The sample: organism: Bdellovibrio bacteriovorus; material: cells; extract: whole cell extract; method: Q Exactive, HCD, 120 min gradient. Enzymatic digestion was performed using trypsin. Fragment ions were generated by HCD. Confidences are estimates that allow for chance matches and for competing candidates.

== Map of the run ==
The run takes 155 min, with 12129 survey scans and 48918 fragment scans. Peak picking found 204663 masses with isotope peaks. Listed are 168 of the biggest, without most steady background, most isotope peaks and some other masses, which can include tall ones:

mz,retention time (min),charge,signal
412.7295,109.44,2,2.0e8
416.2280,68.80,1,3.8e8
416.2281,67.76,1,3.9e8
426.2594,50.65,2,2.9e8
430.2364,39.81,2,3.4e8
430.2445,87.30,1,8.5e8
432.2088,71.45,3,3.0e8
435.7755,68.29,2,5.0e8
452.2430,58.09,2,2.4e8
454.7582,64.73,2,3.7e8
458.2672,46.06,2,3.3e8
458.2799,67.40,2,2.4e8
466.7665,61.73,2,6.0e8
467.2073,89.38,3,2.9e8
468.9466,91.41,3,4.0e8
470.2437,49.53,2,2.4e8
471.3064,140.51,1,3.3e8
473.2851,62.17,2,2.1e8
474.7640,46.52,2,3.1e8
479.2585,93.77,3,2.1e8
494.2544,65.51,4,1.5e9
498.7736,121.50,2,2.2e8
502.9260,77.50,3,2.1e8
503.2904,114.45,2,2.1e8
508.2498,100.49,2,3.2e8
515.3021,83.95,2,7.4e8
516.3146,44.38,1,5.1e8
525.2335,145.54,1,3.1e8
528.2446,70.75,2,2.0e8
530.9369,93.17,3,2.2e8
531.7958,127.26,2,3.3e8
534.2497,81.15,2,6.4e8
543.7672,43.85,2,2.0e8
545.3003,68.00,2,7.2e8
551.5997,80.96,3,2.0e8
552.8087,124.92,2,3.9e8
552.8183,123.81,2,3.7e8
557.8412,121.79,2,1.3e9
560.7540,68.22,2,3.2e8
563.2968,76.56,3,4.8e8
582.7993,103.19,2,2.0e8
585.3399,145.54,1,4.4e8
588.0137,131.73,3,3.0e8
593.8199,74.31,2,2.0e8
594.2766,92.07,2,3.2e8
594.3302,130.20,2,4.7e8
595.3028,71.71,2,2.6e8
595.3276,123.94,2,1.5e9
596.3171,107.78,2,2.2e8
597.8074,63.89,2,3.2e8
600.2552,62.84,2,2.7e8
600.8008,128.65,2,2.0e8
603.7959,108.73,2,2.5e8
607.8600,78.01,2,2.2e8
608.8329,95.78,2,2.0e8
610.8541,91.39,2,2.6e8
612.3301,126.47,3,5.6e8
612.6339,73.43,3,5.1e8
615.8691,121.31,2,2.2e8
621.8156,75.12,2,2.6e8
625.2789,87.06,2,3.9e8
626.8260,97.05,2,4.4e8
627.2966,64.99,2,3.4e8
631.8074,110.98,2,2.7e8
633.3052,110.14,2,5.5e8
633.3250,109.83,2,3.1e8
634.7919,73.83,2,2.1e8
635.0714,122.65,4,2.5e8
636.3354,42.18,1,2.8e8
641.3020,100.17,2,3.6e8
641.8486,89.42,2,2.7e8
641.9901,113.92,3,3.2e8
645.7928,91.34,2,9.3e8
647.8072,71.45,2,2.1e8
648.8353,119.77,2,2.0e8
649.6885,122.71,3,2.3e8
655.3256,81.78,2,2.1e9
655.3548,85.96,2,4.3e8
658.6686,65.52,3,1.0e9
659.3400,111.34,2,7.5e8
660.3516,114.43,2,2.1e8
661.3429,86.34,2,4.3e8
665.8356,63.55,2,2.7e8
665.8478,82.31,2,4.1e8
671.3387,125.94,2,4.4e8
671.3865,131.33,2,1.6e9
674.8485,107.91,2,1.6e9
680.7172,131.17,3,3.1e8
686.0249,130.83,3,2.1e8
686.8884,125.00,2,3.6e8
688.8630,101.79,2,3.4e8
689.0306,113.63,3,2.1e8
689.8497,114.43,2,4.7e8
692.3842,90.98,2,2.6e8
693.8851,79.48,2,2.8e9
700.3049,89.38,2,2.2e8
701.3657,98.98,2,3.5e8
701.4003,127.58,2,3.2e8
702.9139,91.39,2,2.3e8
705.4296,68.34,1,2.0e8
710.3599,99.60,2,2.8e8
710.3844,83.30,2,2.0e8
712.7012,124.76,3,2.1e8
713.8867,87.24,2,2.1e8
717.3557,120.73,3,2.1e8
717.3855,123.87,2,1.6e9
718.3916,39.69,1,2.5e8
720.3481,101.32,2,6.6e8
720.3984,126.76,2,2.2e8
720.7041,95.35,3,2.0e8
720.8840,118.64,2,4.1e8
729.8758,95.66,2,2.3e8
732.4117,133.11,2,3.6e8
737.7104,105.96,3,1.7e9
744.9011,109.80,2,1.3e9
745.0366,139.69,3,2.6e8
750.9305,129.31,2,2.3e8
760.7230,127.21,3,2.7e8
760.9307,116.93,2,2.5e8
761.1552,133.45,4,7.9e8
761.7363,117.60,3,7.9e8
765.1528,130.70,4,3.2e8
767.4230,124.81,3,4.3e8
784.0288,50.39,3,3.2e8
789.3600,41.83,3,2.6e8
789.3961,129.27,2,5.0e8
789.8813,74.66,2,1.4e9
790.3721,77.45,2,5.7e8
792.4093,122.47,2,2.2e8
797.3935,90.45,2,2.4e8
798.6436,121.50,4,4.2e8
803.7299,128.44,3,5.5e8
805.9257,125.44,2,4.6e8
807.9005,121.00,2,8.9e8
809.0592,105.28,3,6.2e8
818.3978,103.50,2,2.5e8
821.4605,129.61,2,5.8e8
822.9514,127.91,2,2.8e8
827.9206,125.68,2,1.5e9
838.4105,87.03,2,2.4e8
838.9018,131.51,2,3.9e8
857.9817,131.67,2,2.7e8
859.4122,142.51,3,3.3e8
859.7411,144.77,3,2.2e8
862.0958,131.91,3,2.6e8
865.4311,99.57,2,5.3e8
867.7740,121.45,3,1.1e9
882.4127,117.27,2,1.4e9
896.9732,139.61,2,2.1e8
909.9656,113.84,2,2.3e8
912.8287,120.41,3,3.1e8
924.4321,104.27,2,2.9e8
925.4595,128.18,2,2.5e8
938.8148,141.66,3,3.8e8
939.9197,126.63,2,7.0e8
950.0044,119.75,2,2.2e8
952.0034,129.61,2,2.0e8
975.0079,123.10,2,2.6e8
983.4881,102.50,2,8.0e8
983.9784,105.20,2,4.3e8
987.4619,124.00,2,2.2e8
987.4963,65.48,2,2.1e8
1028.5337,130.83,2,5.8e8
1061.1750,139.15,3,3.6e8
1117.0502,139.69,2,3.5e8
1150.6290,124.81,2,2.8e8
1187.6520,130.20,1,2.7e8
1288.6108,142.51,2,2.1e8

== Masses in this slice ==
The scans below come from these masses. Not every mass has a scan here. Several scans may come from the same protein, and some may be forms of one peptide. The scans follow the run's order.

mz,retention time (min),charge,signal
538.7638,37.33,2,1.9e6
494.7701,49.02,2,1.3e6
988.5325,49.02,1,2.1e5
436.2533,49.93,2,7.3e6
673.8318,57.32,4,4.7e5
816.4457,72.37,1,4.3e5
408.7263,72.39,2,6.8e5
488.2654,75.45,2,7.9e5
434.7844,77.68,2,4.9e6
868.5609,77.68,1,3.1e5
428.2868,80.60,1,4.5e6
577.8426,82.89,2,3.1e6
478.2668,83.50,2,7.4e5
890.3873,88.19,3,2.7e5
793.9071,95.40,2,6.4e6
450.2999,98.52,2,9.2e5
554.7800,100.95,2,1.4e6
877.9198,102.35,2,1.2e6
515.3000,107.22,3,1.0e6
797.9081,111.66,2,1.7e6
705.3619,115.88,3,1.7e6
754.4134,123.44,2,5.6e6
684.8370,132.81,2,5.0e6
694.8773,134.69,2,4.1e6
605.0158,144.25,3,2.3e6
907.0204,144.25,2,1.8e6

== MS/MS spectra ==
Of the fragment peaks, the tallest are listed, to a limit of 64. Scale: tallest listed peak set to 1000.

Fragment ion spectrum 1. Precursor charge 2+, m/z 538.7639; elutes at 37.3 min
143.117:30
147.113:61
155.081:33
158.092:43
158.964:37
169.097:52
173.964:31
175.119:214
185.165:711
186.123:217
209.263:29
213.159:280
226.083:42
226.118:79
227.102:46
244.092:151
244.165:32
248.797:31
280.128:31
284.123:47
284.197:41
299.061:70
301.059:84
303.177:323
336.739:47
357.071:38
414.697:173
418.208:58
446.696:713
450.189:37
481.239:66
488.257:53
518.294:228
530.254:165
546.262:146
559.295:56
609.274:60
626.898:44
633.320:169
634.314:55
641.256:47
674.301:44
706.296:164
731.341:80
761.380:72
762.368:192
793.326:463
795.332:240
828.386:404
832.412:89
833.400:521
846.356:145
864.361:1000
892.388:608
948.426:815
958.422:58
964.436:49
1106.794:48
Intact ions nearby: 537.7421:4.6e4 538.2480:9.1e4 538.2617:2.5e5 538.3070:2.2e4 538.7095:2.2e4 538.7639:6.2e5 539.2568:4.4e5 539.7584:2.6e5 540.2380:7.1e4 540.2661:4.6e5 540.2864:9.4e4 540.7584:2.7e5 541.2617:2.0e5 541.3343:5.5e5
Plausible peptides:
  LVASC[Carbamidomethyl]QDGAR (confidence 99%)
From: histidine kinase (Bd0216, Q6MR81)
Fragment annotation: 158.092 y1-NH3, 175.119 y1, 185.165 a2, 213.159 b2, 244.092 internal-DGA, 284.197 b3, 303.177 y3, 418.208 y4, 546.262 y5, 706.296 y6, 793.326 y7, 846.356 y8-H2O, 864.361 y8

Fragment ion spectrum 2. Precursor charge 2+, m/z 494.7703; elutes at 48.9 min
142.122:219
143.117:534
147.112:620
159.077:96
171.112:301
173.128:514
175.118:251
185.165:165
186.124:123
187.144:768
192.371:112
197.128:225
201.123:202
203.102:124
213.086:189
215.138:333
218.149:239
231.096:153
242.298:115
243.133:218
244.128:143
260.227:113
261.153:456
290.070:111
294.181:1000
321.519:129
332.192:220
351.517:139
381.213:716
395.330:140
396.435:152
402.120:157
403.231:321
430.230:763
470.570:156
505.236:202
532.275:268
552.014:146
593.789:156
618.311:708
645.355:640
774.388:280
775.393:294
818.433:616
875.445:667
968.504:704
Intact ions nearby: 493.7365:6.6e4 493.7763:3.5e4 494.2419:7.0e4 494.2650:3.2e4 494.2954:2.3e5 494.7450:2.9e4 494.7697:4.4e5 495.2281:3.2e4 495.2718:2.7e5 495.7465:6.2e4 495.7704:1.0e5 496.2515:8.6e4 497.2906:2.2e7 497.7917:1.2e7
Plausible peptides:
  ITELEAANK (confidence 99%)
From: histidine kinase (Bd0216, Q6MR81)
Fragment annotation: 147.112 y1, 187.144 a2, 197.128 b2-H2O, 215.138 b2, 244.128 y2-NH3, 261.153 y2, 332.192 y3, 403.231 y4, 532.275 y5, 645.355 y6, 774.388 y7, 875.445 y8

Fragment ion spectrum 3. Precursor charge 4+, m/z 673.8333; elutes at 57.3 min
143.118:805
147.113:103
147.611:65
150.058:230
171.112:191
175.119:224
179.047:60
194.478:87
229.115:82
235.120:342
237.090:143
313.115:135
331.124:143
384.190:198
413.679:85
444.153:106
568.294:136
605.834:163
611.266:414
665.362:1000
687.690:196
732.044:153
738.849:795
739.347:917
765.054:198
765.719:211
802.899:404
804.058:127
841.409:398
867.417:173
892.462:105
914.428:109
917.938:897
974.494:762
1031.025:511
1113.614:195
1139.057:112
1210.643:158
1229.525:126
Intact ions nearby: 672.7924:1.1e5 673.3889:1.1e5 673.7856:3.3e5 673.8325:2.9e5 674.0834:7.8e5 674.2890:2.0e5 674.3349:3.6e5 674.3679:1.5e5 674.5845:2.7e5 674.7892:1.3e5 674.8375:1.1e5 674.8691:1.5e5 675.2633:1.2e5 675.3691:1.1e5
Plausible peptides:
  AVNDTMLLTEKPEDRPQHQQADR (confidence 90%)
From: 2Fe-2S ferredoxin-type domain-containing protein (Bd1190, Q6MNQ1)
Fragment annotation: 143.118 a2, 171.112 b2, 175.119 y1, 313.115 internal-NDT-H2O, 331.124 internal-NDT, 568.294 y9++, 687.690 y17+++, 738.849 y12++, 739.347 y12++ 13C, 765.054 y19+++, 802.899 y13++, 841.409 y21+++, 867.417 y14++, 917.938 y15++, 974.494 y16++, 1031.025 y17++

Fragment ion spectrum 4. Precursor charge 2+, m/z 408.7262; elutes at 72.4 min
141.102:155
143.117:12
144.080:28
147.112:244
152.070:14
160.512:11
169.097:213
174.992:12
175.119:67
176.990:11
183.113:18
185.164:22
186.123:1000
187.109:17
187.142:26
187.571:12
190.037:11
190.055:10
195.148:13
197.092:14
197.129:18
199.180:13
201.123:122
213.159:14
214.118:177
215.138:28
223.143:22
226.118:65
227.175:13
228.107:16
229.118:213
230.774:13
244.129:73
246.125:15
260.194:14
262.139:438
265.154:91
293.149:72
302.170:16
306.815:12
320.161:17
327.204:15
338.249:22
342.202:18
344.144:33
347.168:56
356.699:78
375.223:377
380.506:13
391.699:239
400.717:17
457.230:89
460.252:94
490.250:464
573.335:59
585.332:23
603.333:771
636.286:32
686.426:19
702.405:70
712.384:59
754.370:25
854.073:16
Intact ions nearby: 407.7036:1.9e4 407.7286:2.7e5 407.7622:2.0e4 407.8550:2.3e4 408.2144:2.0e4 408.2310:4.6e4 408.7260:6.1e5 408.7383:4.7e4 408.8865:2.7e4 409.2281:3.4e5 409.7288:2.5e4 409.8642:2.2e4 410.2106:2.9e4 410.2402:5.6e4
Plausible peptides:
  NVLDLDK (confidence 99%)
From: Probable zinc proteinase (pepR, Q6MMS1)
Fragment annotation: 147.112 y1, 185.164 internal-VL-CO, 186.123 a2, 197.092 b2-NH3, 201.123 internal-LD-CO, 213.159 internal-VL, 214.118 b2, 229.118 internal-LD, 244.129 y2-H2O, 262.139 y2, 302.170 y5++, 327.204 b3, 342.202 internal-LDL, 344.144 internal-DLD, 375.223 y3, 457.230 internal-LDLD, 490.250 y4, 603.333 y5, 702.405 y6

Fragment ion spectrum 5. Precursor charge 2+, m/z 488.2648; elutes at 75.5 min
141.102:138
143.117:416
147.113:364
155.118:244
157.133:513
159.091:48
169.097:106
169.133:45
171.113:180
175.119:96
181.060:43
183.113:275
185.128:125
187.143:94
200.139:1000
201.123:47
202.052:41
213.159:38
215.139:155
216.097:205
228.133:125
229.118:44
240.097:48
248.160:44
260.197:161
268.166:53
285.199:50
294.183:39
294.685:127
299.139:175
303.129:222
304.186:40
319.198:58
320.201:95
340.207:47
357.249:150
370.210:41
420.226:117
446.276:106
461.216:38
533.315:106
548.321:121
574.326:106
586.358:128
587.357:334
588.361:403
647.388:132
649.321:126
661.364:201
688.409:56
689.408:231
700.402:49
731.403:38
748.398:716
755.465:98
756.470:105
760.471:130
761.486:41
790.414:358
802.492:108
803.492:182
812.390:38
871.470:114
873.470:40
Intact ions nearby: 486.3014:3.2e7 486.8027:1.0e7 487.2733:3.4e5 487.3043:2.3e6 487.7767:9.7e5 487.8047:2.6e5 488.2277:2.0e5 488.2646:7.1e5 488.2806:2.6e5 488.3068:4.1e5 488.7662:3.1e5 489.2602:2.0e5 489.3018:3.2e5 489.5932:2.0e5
Plausible peptides:
  NISSQWIK (confidence 99%)
From: histidine kinase (Bd0216, Q6MR81)
Fragment annotation: 147.113 y1, 159.091 imm(W), 200.139 a2, 228.133 b2, 260.197 y2, 303.129 internal-SSQ, 446.276 y3, 661.364 y5, 748.398 y6, 812.390 b7-NH3

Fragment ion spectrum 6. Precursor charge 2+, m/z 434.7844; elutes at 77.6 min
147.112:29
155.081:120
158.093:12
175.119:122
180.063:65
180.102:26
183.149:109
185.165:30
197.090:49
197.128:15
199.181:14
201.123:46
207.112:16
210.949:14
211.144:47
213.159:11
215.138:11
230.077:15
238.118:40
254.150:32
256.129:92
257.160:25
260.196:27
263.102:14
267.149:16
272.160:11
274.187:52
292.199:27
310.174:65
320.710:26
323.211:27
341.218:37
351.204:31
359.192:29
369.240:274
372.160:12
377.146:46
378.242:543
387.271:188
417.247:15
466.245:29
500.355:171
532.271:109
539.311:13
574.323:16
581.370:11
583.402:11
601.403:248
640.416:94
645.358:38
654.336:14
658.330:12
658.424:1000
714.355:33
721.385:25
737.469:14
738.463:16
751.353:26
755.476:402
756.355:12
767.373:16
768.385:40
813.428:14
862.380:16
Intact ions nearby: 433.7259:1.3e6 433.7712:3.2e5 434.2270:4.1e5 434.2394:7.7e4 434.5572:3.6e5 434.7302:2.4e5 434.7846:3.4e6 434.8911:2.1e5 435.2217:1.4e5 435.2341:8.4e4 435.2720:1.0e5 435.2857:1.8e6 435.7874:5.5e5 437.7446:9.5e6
Plausible peptides:
  LPGTIIVR (confidence 99%)
From: Large ribosomal subunit protein bL27 (rpmA, Q6MGS4)
Fragment annotation: 155.081 internal-PG, 158.093 y1-NH3, 175.119 y1, 183.149 a2, 185.165 internal-IV-CO, 197.128 internal-TI-H2O, 211.144 b2, 213.159 internal-IV, 215.138 internal-TI, 238.118 internal-PGT-H2O, 254.150 internal-GTI-H2O, 256.129 internal-PGT, 257.160 y2-NH3, 272.160 internal-GTI, 274.187 y2, 292.199 y5-H2O++, 320.710 y6-H2O++, 351.204 b4-H2O, 369.240 y7-H2O++, 378.242 y7++, 387.271 y3, 500.355 y4, 601.403 y5, 640.416 y6-H2O, 658.424 y6, 737.469 y7-H2O, 755.476 y7

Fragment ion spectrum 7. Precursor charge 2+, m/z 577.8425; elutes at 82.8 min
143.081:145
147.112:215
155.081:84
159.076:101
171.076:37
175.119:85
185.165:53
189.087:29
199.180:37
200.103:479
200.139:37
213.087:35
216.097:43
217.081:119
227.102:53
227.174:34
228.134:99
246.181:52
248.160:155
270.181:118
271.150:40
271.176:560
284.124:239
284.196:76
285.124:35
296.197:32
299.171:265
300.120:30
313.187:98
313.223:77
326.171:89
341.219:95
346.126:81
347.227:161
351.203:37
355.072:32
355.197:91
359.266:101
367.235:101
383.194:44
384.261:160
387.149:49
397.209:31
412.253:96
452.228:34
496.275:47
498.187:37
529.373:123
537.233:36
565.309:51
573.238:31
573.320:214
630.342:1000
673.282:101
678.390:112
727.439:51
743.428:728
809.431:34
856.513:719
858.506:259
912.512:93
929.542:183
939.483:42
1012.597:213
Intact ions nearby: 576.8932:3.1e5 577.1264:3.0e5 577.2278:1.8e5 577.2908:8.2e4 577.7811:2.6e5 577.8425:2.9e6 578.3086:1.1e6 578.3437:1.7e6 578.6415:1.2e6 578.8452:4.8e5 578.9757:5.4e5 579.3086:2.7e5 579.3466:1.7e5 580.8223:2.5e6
Plausible peptides:
  AAGVLLGPEVTK (confidence 99%)
From: Probable zinc proteinase (pepR, Q6MMS1)
Fragment annotation: 143.081 b2, 147.112 y1, 155.081 internal-GP, 199.180 internal-LL-CO, 200.103 b3, 227.102 internal-PE, 227.174 internal-LL, 228.134 internal-AGV, 248.160 y2, 270.181 internal-GVL, 271.176 a4, 284.124 internal-GPE, 284.196 internal-LLG, 299.171 b4, 326.171 internal-PEV, 341.219 internal-AGVL, 347.227 y3, 383.194 internal-GPEV, 384.261 a5, 397.209 internal-LGPE, 412.253 b5, 573.320 y5, 630.342 y6, 743.428 y7, 856.513 y8, 1012.597 y10
Further peaks fit a co-eluting peptide: TDEMLIYNR (2+), giving 175.119 y1, 217.081 b2, 346.126 b3, 565.309 y4, 678.390 y5, 809.431 y6

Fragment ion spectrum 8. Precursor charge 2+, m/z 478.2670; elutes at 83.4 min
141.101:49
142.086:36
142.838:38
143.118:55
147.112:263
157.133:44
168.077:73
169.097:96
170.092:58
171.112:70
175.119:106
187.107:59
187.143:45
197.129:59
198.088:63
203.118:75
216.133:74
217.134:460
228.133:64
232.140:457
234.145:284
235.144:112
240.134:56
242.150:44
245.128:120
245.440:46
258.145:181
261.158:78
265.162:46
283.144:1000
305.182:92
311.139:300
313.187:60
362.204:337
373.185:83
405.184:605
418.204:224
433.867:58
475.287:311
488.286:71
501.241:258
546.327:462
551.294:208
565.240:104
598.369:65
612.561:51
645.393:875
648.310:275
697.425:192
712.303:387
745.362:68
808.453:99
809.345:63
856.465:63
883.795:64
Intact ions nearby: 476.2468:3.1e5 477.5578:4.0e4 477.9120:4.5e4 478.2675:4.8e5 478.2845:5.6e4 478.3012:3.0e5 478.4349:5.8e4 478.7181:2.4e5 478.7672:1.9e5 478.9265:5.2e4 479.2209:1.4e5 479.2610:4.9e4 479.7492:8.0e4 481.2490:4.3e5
Plausible peptides:
  FYVALGASK (confidence 99%)
From: histidine kinase (Bd0216, Q6MR81)
Fragment annotation: 143.118 internal-VA-CO, 147.112 y1, 171.112 internal-VA, 216.133 y2-H2O, 234.145 y2, 242.150 internal-ALG, 283.144 a2, 305.182 y3, 311.139 b2, 313.187 internal-ALGA, 362.204 y4, 475.287 y5, 546.327 y6, 645.393 y7, 808.453 y8

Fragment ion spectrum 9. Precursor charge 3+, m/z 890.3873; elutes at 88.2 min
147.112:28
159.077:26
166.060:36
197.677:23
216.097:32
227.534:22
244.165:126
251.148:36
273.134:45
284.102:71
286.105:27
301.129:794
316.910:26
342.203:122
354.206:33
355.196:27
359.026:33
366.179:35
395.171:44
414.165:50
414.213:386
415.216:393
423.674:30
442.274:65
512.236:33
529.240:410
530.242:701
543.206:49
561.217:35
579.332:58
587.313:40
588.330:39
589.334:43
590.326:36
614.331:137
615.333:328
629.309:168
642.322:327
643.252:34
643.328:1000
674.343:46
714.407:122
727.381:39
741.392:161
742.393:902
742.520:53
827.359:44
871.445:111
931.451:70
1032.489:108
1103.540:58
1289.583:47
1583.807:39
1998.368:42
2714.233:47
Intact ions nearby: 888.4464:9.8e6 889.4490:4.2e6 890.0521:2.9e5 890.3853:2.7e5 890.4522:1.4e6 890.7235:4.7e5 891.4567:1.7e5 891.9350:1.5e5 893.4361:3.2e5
Plausible peptides:
  SADSAEISSEMAAEGEATEQSQSQPK selected as M+1 (confidence 90%)
From: 2Fe-2S ferredoxin-type domain-containing protein (Bd1190, Q6MNQ1)
Fragment annotation: 147.112 y1, 159.077 b2, 244.165 y2, 355.196 y3-NH3, 414.165 b5-H2O, 543.206 b6-H2O, 561.217 b6, 587.313 y5, 674.343 y6, 931.451 y8, 1032.489 y9, 1103.540 y10, 1289.583 y12

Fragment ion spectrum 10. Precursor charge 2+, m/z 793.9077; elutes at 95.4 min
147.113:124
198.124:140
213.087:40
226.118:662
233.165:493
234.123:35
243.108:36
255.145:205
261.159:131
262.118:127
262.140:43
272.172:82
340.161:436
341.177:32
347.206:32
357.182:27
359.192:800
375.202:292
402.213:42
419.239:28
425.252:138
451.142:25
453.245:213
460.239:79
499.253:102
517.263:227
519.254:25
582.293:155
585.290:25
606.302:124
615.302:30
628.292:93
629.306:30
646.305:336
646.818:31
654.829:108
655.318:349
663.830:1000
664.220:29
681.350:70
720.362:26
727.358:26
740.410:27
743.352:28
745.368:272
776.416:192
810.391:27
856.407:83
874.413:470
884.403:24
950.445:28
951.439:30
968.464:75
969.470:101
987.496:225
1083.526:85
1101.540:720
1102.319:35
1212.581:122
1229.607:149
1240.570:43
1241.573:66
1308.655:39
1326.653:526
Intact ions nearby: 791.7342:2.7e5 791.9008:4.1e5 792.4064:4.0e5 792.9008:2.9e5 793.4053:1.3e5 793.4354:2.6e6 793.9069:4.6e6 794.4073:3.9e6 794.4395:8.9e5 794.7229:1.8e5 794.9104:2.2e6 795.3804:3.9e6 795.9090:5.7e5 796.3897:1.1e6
Plausible peptides:
  FLPQNIEVEGTPDK (confidence 99%)
From: 2Fe-2S ferredoxin-type domain-containing protein (Bd1190, Q6MNQ1)
Fragment annotation: 147.113 y1, 198.124 internal-PQ-CO, 213.087 internal-PD, 226.118 internal-PQ, 233.165 a2, 243.108 internal-QN, 261.159 b2, 262.140 y2, 340.161 internal-PQN, 341.177 y3-H2O, 359.192 y3, 453.245 internal-LPQN, 460.239 y4, 499.253 y5-H2O, 517.263 y5, 606.302 y11-H2O++, 615.302 y11++, 628.292 y6-H2O, 646.305 y6, 654.829 y12-H2O++, 655.318 y12-NH3++, 663.830 y12++, 727.358 y7-H2O, 745.368 y7, 856.407 y8-H2O, 874.413 y8, 987.496 y9, 1083.526 y10-H2O, 1101.540 y10, 1212.581 y11-NH3, 1229.607 y11, 1308.655 b12-NH3, 1326.653 y12

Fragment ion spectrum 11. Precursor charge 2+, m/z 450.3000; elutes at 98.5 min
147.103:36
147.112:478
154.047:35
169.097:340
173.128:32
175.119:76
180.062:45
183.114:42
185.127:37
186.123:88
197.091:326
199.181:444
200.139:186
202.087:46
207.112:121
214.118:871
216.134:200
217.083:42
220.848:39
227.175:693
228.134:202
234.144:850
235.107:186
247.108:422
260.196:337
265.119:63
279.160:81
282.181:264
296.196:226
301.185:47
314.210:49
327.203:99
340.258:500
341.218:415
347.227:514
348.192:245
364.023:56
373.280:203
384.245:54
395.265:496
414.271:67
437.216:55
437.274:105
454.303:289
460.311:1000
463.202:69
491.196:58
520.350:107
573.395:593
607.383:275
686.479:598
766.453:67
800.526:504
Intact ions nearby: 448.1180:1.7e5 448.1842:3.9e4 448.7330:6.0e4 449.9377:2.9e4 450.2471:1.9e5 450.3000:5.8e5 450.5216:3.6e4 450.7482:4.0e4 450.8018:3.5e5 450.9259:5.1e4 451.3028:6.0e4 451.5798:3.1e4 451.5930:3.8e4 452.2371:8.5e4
Plausible peptides:
  VNLILISK (confidence 99%)
From: histidine kinase (Bd0216, Q6MR81)
Fragment annotation: 147.112 y1, 186.123 a2, 197.091 b2-NH3, 199.181 internal-LI-CO, 200.139 internal-NL-CO, 214.118 b2, 216.134 y2-H2O, 227.175 internal-LI, 228.134 internal-NL, 234.144 y2, 327.203 b3, 340.258 internal-LIL, 341.218 internal-NLI, 347.227 y3, 454.303 internal-NLIL, 460.311 y4, 573.395 y5, 686.479 y6, 800.526 y7

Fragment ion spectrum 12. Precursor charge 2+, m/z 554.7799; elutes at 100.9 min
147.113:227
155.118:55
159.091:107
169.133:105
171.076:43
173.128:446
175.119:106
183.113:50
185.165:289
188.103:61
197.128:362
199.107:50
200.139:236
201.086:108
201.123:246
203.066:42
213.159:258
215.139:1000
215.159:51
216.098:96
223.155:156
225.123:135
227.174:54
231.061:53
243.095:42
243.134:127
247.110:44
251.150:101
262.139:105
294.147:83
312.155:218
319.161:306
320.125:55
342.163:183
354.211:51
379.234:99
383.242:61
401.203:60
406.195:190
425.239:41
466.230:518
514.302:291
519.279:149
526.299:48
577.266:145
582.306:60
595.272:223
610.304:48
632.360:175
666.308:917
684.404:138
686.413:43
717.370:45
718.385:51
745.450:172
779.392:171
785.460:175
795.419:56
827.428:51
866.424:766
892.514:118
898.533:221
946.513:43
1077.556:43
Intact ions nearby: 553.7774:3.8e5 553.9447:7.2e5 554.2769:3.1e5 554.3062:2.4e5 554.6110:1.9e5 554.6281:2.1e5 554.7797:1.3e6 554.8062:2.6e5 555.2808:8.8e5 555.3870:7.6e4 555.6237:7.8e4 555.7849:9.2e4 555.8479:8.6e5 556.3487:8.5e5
Plausible peptides:
  EISLAEFGDK (confidence 99%)
From: histidine kinase (Bd0216, Q6MR81)
Fragment annotation: 147.113 y1, 173.128 internal-IS-CO, 183.113 internal-IS-H2O, 201.086 internal-AE, 201.123 internal-IS, 215.139 a2, 225.123 b2-H2O, 243.134 b2, 262.139 y2, 312.155 b3-H2O, 319.161 y3, 320.125 internal-FGD, 401.203 internal-SLAE, 425.239 b4-H2O, 466.230 y4, 577.266 y5-H2O, 595.272 y5, 666.308 y6, 779.392 y7, 866.424 y8

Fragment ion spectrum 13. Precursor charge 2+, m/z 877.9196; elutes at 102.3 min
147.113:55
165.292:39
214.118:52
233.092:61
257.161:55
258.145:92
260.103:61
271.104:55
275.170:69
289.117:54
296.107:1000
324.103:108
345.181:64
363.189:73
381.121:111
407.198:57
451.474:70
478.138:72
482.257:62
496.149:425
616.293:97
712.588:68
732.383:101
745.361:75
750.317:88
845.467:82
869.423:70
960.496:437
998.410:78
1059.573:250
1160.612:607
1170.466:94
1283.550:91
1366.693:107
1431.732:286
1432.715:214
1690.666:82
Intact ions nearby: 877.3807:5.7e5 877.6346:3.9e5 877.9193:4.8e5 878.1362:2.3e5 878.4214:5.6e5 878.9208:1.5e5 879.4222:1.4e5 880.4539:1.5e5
Plausible peptides:
  C[Carbamidomethyl]YGDVTVDLTEQVQK (confidence 99%)
From: 2Fe-2S ferredoxin-type domain-containing protein (Bd1190, Q6MNQ1)
Fragment annotation: 147.113 y1, 257.161 y2-H2O, 258.145 y2-NH3, 275.170 y2, 296.107 a2, 324.103 b2, 381.121 b3, 478.138 b4-H2O, 496.149 b4, 732.383 y6, 845.467 y7, 960.496 y8, 1059.573 y9, 1160.612 y10, 1431.732 y13

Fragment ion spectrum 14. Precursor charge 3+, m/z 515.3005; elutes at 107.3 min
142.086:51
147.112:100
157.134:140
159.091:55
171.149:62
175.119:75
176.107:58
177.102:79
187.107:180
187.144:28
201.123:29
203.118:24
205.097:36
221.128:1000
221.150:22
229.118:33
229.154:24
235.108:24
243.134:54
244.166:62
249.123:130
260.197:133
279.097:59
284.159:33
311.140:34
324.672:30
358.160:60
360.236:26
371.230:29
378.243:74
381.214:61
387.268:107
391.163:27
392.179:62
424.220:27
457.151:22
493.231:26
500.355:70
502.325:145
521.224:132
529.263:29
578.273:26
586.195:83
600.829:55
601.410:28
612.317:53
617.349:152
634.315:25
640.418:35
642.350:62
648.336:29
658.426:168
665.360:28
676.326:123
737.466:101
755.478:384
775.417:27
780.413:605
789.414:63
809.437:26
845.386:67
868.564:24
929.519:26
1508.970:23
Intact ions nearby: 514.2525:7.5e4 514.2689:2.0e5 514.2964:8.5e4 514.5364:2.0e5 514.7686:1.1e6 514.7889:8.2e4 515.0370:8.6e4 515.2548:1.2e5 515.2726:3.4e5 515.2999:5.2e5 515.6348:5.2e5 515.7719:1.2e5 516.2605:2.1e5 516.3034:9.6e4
Compared with scan 6, the neutral mass is about 675.33 Da heavier. The peaks in common include that scan's y1, y3, y4, y5, y6, y7 and y7++.
Plausible peptides:
  FGGEK[Carboxymethyl]VLPGTIIVR (confidence 70%)
From: Large ribosomal subunit protein bL27 (rpmA, Q6MGS4), if the peptide is right
Fragment annotation: 175.119 y1, 177.102 a2, 205.097 b2, 378.243 y7++, 387.268 y3, 391.163 b4, 500.355 y4, 601.410 y5, 640.418 y6-H2O, 648.336 a6, 658.426 y6, 676.326 b6, 737.466 y7-H2O, 755.478 y7, 789.414 b7, 868.564 y8

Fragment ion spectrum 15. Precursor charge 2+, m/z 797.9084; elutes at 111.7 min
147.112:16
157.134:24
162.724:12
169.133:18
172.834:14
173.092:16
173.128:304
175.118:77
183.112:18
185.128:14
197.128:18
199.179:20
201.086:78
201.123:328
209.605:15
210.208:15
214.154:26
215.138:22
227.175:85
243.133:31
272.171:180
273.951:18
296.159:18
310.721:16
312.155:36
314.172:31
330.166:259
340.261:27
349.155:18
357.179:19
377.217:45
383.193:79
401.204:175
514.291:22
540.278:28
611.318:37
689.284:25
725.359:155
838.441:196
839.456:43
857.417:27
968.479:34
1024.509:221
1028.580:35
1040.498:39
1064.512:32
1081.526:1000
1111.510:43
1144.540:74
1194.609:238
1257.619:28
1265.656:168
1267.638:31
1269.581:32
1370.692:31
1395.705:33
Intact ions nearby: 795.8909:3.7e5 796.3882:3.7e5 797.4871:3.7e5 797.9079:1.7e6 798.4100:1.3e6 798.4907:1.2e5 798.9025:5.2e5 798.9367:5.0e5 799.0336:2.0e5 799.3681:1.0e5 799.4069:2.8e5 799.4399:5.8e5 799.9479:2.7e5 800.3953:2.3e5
Plausible peptides:
  SLEALGGELNAYTTR (confidence 99%)
From: Probable zinc proteinase (pepR, Q6MMS1)
Fragment annotation: 157.134 internal-AL-CO, 173.092 internal-EA-CO, 173.128 a2, 175.118 y1, 183.112 b2-H2O, 185.128 internal-AL, 201.086 internal-EA, 201.123 b2, 215.138 internal-LE-CO, 243.133 internal-LE, 296.159 internal-LEA-H2O, 312.155 b3-H2O, 314.172 internal-LEA, 330.166 b3, 357.179 internal-ELN, 377.217 y3, 383.193 b4-H2O, 401.204 b4, 514.291 b5, 540.278 y4, 611.318 y5, 725.359 y6, 838.441 y7, 1024.509 y9, 1064.512 y10-NH3, 1081.526 y10, 1194.609 y11, 1265.656 y12

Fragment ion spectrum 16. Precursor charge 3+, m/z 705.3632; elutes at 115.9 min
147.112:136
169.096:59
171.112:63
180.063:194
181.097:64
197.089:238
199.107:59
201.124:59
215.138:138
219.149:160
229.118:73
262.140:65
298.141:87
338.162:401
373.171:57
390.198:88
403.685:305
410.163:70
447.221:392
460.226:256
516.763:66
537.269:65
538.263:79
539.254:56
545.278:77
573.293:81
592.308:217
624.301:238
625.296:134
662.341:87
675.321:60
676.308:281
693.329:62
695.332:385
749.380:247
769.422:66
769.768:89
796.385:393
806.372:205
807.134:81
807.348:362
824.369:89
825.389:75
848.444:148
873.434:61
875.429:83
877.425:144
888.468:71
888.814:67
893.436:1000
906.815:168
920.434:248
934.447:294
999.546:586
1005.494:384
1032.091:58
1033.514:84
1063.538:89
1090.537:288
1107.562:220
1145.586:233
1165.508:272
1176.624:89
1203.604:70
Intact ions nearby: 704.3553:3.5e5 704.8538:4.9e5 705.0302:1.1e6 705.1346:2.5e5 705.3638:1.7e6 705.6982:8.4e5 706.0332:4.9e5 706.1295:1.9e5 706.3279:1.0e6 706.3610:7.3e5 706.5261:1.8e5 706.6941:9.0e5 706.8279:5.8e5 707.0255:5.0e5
Plausible peptides:
  QAEQVHMLLGLPTASFQDK selected as M+1 (confidence 99%)
From: Probable zinc proteinase (pepR, Q6MMS1)
Fragment annotation: 147.112 y1, 171.112 internal-LG, 181.097 internal-PT-H2O, 199.107 internal-PT, 262.140 y2, 338.162 b6-H2O++, 373.171 y3-NH3, 390.198 y3, 403.685 b7-H2O++, 447.221 y8++, 460.226 b8-H2O++, 516.763 b9-H2O++, 537.269 y4, 538.263 b5-H2O, 545.278 b10-H2O++, 624.301 y5, 662.341 y18+++, 675.321 b6-H2O, 676.308 b6-NH3, 693.329 b6, 695.332 y6, 796.385 y7, 806.372 b7-H2O, 807.348 b7-NH3, 824.369 b7, 875.429 y8-H2O, 893.436 y8, 920.434 b8-NH3, 1033.514 b9-NH3, 1063.538 y10, 1090.537 b10-NH3, 1107.562 b10, 1176.624 y11, 1203.604 b11-NH3

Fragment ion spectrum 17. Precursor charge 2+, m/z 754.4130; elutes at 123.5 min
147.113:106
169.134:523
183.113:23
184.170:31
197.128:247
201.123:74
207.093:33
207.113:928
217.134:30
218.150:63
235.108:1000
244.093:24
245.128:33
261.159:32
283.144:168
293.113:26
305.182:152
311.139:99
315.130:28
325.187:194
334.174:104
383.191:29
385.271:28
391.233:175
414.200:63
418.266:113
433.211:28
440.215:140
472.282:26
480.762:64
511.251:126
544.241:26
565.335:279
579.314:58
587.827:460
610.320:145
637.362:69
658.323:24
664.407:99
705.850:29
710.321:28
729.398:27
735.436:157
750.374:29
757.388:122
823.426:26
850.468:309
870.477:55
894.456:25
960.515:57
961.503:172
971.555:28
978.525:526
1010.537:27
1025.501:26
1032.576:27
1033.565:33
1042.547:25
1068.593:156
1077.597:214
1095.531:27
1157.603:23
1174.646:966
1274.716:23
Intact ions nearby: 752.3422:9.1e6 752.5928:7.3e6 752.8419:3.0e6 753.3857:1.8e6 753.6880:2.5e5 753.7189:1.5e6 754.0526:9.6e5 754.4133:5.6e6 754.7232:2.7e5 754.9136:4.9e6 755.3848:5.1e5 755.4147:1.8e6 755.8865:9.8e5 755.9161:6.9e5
Plausible peptides:
  SFVPVQDAVFLSAK (confidence 99%)
From: histidine kinase (Bd0216, Q6MR81)
Fragment annotation: 147.113 y1, 169.134 internal-VP-CO, 197.128 internal-VP, 201.123 y2-NH3, 207.113 a2, 218.150 y2, 235.108 b2, 244.093 internal-QD, 261.159 internal-FL, 305.182 y3, 315.130 internal-QDA, 325.187 internal-PVQ, 334.174 b3, 414.200 internal-VQDA, 418.266 y4, 433.211 internal-DAVF, 440.215 internal-PVQD, 480.762 y9-H2O++, 511.251 internal-PVQDA, 565.335 y5, 579.314 y11-NH3++, 587.827 y11++, 610.320 internal-PVQDAV, 637.362 y12++, 664.407 y6, 735.436 y7, 850.468 y8, 960.515 y9-H2O, 961.503 y9-NH3, 978.525 y9, 1077.597 y10, 1174.646 y11

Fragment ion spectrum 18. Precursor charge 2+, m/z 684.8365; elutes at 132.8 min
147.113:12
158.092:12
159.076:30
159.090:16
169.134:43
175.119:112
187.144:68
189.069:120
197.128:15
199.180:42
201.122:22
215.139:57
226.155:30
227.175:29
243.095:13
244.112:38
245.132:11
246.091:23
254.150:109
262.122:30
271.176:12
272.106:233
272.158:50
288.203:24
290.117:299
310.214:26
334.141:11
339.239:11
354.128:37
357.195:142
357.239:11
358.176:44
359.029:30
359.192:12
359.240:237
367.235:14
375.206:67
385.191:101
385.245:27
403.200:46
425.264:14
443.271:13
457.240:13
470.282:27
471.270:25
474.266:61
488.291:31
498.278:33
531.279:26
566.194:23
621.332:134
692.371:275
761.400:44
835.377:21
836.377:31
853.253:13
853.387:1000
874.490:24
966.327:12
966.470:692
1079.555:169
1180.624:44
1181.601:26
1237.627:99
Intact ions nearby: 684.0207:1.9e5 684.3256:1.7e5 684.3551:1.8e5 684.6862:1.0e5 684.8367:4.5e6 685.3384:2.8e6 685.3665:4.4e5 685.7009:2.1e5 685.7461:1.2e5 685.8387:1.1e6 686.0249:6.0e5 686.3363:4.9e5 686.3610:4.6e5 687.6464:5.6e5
Plausible peptides: no reliable match

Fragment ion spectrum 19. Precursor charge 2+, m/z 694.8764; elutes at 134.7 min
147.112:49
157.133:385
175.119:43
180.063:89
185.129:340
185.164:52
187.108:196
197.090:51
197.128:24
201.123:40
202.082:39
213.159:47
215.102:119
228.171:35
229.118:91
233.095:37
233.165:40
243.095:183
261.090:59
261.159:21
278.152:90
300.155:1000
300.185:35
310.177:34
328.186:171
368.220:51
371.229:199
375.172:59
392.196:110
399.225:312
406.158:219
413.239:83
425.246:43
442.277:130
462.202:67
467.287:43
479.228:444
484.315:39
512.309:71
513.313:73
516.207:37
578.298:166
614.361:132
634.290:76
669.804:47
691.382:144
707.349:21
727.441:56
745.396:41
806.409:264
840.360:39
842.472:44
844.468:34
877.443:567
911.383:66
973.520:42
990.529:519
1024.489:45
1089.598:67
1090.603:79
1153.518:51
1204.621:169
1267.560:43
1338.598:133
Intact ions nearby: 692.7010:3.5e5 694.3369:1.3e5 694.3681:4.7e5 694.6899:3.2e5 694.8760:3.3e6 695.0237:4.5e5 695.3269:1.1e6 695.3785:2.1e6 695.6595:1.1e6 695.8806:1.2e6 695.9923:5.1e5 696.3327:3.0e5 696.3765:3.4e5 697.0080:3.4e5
Plausible peptides:
  ALDVLADLVSNMK (confidence 99%)
From: Probable zinc proteinase (pepR, Q6MMS1)
Fragment annotation: 147.112 y1, 157.133 a2, 185.129 b2, 185.164 internal-VL-CO, 187.108 internal-VS, 201.123 internal-LD-CO, 202.082 internal-SN, 213.159 internal-VL, 215.102 internal-DV, 229.118 internal-LD, 278.152 y2, 300.155 b3, 328.186 internal-LDV, 371.229 a4, 375.172 y3-NH3, 392.196 y3, 399.225 b4, 413.239 internal-LADL, 462.202 y4-NH3, 479.228 y4, 484.315 a5, 512.309 b5, 578.298 y5, 691.382 y6, 806.409 y7, 877.443 y8, 990.529 y9, 1089.598 y10, 1090.603 y10 13C, 1204.621 y11

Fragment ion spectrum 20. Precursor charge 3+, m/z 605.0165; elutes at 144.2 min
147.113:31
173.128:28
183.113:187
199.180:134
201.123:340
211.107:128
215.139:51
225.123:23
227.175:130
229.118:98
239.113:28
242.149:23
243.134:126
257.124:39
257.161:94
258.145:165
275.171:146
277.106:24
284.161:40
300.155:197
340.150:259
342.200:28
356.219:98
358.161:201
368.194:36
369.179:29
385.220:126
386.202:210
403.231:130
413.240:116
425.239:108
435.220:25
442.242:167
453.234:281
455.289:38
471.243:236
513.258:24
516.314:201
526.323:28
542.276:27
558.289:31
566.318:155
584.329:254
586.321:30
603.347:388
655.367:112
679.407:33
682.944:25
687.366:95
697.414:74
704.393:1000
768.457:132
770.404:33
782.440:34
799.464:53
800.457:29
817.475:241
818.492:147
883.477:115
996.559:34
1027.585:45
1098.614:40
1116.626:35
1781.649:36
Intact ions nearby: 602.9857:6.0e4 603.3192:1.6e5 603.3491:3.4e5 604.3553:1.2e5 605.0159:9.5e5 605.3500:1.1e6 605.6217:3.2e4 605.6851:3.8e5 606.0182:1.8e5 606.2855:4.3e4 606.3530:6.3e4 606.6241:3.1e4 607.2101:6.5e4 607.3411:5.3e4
Plausible peptides:
  EVELILADLLTSIQQK (confidence 99%)
From: histidine kinase (Bd0216, Q6MR81)
Fragment annotation: 147.113 y1, 199.180 internal-LI-CO, 201.123 a2, 211.107 b2-H2O, 215.139 internal-LT, 225.123 internal-EL-H2O, 227.175 internal-LI, 229.118 b2, 242.149 internal-IQ, 243.134 internal-EL, 257.124 internal-QQ, 257.161 y2-H2O, 258.145 y2-NH3, 275.171 y2, 300.155 internal-LAD, 340.150 b3-H2O, 342.200 internal-VEL, 356.219 internal-ELI, 358.161 b3, 385.220 y3-H2O, 386.202 y3-NH3, 403.231 y3, 413.240 internal-ILAD, 453.234 b4-H2O, 455.289 internal-VELI, 471.243 b4, 516.314 y4, 566.318 b5-H2O, 584.329 b5, 586.321 y5-NH3, 603.347 y5, 679.407 b6-H2O, 687.366 y6-NH3, 697.414 b6, 704.393 y6, 768.457 b7, 799.464 y7-H2O, 800.457 y7-NH3, 817.475 y7, 883.477 b8, 996.559 b9, 1027.585 y9-H2O, 1098.614 y10-H2O, 1116.626 y10

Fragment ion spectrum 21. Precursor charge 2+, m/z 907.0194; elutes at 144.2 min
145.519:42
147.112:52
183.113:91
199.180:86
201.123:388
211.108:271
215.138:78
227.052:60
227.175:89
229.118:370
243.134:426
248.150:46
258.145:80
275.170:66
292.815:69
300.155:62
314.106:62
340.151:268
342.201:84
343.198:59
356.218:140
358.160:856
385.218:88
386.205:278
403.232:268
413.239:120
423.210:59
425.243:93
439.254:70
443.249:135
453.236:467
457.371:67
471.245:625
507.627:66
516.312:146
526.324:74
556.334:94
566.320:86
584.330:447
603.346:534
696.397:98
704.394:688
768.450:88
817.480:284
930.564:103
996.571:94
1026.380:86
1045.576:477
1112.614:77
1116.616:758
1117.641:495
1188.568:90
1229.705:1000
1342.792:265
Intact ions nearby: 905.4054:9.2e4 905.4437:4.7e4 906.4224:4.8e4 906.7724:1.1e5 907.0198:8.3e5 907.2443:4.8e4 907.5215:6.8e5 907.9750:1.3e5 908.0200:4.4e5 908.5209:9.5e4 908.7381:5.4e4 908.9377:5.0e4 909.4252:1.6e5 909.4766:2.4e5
The same neutral mass as scan 20, in a different charge state and at about the same time. Recurring here: that scan's y1, y2, y3, y4, y5, y6, y7 and y10.
Plausible peptides:
  EVELILADLLTSIQQK (confidence 99%)
From: histidine kinase (Bd0216, Q6MR81)
Fragment annotation: 147.112 y1, 199.180 internal-LI-CO, 201.123 a2, 211.108 b2-H2O, 215.138 internal-LT, 227.175 internal-LI, 229.118 b2, 243.134 internal-EL, 258.145 y2-NH3, 275.170 y2, 300.155 internal-LAD, 340.151 b3-H2O, 342.201 internal-VEL, 356.218 internal-ELI, 358.160 b3, 385.218 y3-H2O, 386.205 y3-NH3, 403.232 y3, 413.239 internal-ILAD, 443.249 a4, 453.236 b4-H2O, 471.245 b4, 516.312 y4, 556.334 a5, 566.320 b5-H2O, 584.330 b5, 603.346 y5, 704.394 y6, 768.450 b7, 817.480 y7, 930.564 y8, 996.571 b9, 1045.576 y9, 1116.616 y10, 1229.705 y11, 1342.792 y12

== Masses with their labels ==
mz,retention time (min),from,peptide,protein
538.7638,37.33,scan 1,LVASC[Carbamidomethyl]QDGAR,histidine kinase (Q6MR81)
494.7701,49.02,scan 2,ITELEAANK,histidine kinase (Q6MR81)
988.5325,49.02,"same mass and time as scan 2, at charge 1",ITELEAANK,histidine kinase (Q6MR81)
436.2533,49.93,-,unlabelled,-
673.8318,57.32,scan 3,AVNDTMLLTEKPEDRPQHQQADR,2Fe-2S ferredoxin-type domain-containing protein (Q6MNQ1)
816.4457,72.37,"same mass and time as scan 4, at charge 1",NVLDLDK,pepR
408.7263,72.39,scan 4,NVLDLDK,pepR
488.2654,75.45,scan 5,NISSQWIK,histidine kinase (Q6MR81)
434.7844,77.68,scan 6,LPGTIIVR,rpmA
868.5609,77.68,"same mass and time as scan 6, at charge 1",LPGTIIVR,rpmA
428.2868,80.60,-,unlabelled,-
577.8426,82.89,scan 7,AAGVLLGPEVTK,pepR
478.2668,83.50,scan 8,FYVALGASK,histidine kinase (Q6MR81)
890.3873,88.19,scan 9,SADSAEISSEMAAEGEATEQSQSQPK selected as M+1,2Fe-2S ferredoxin-type domain-containing protein (Q6MNQ1)
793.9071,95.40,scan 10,FLPQNIEVEGTPDK,2Fe-2S ferredoxin-type domain-containing protein (Q6MNQ1)
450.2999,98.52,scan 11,VNLILISK,histidine kinase (Q6MR81)
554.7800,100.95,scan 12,EISLAEFGDK,histidine kinase (Q6MR81)
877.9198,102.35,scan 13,C[Carbamidomethyl]YGDVTVDLTEQVQK,2Fe-2S ferredoxin-type domain-containing protein (Q6MNQ1)
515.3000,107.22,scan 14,FGGEK[Carboxymethyl]VLPGTIIVR (uncertain),"rpmA, if the peptide is right"
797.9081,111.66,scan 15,SLEALGGELNAYTTR,pepR
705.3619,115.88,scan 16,QAEQVHMLLGLPTASFQDK selected as M+1,pepR
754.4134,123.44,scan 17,SFVPVQDAVFLSAK,histidine kinase (Q6MR81)
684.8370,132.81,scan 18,unlabelled,-
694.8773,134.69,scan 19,ALDVLADLVSNMK,pepR
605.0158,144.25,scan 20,EVELILADLLTSIQQK,histidine kinase (Q6MR81)
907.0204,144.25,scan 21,EVELILADLLTSIQQK,histidine kinase (Q6MR81)

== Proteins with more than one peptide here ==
- Scans 1, 2, 5, 8, 11, 12, 17, 20 and 21: 8 peptides of histidine kinase (Bd0216, Q6MR81). These scans cover residues 57-72, 96-103, 133-146, 156-165, 168-175, 269-277, 369-377 and 460-469 of its 655 residues.
- Scans 3, 9, 10 and 13: 4 peptides of 2Fe-2S ferredoxin-type domain-containing protein (Bd1190, Q6MNQ1). These scans cover residues 5-18, 83-97 and 118-166 of its 268 residues.
- Scans 4, 7, 15, 16 and 19: 5 peptides of Probable zinc proteinase (pepR, Q6MMS1). These scans cover residues 70-84, 101-113, 235-253 and 394-412 of its 422 residues.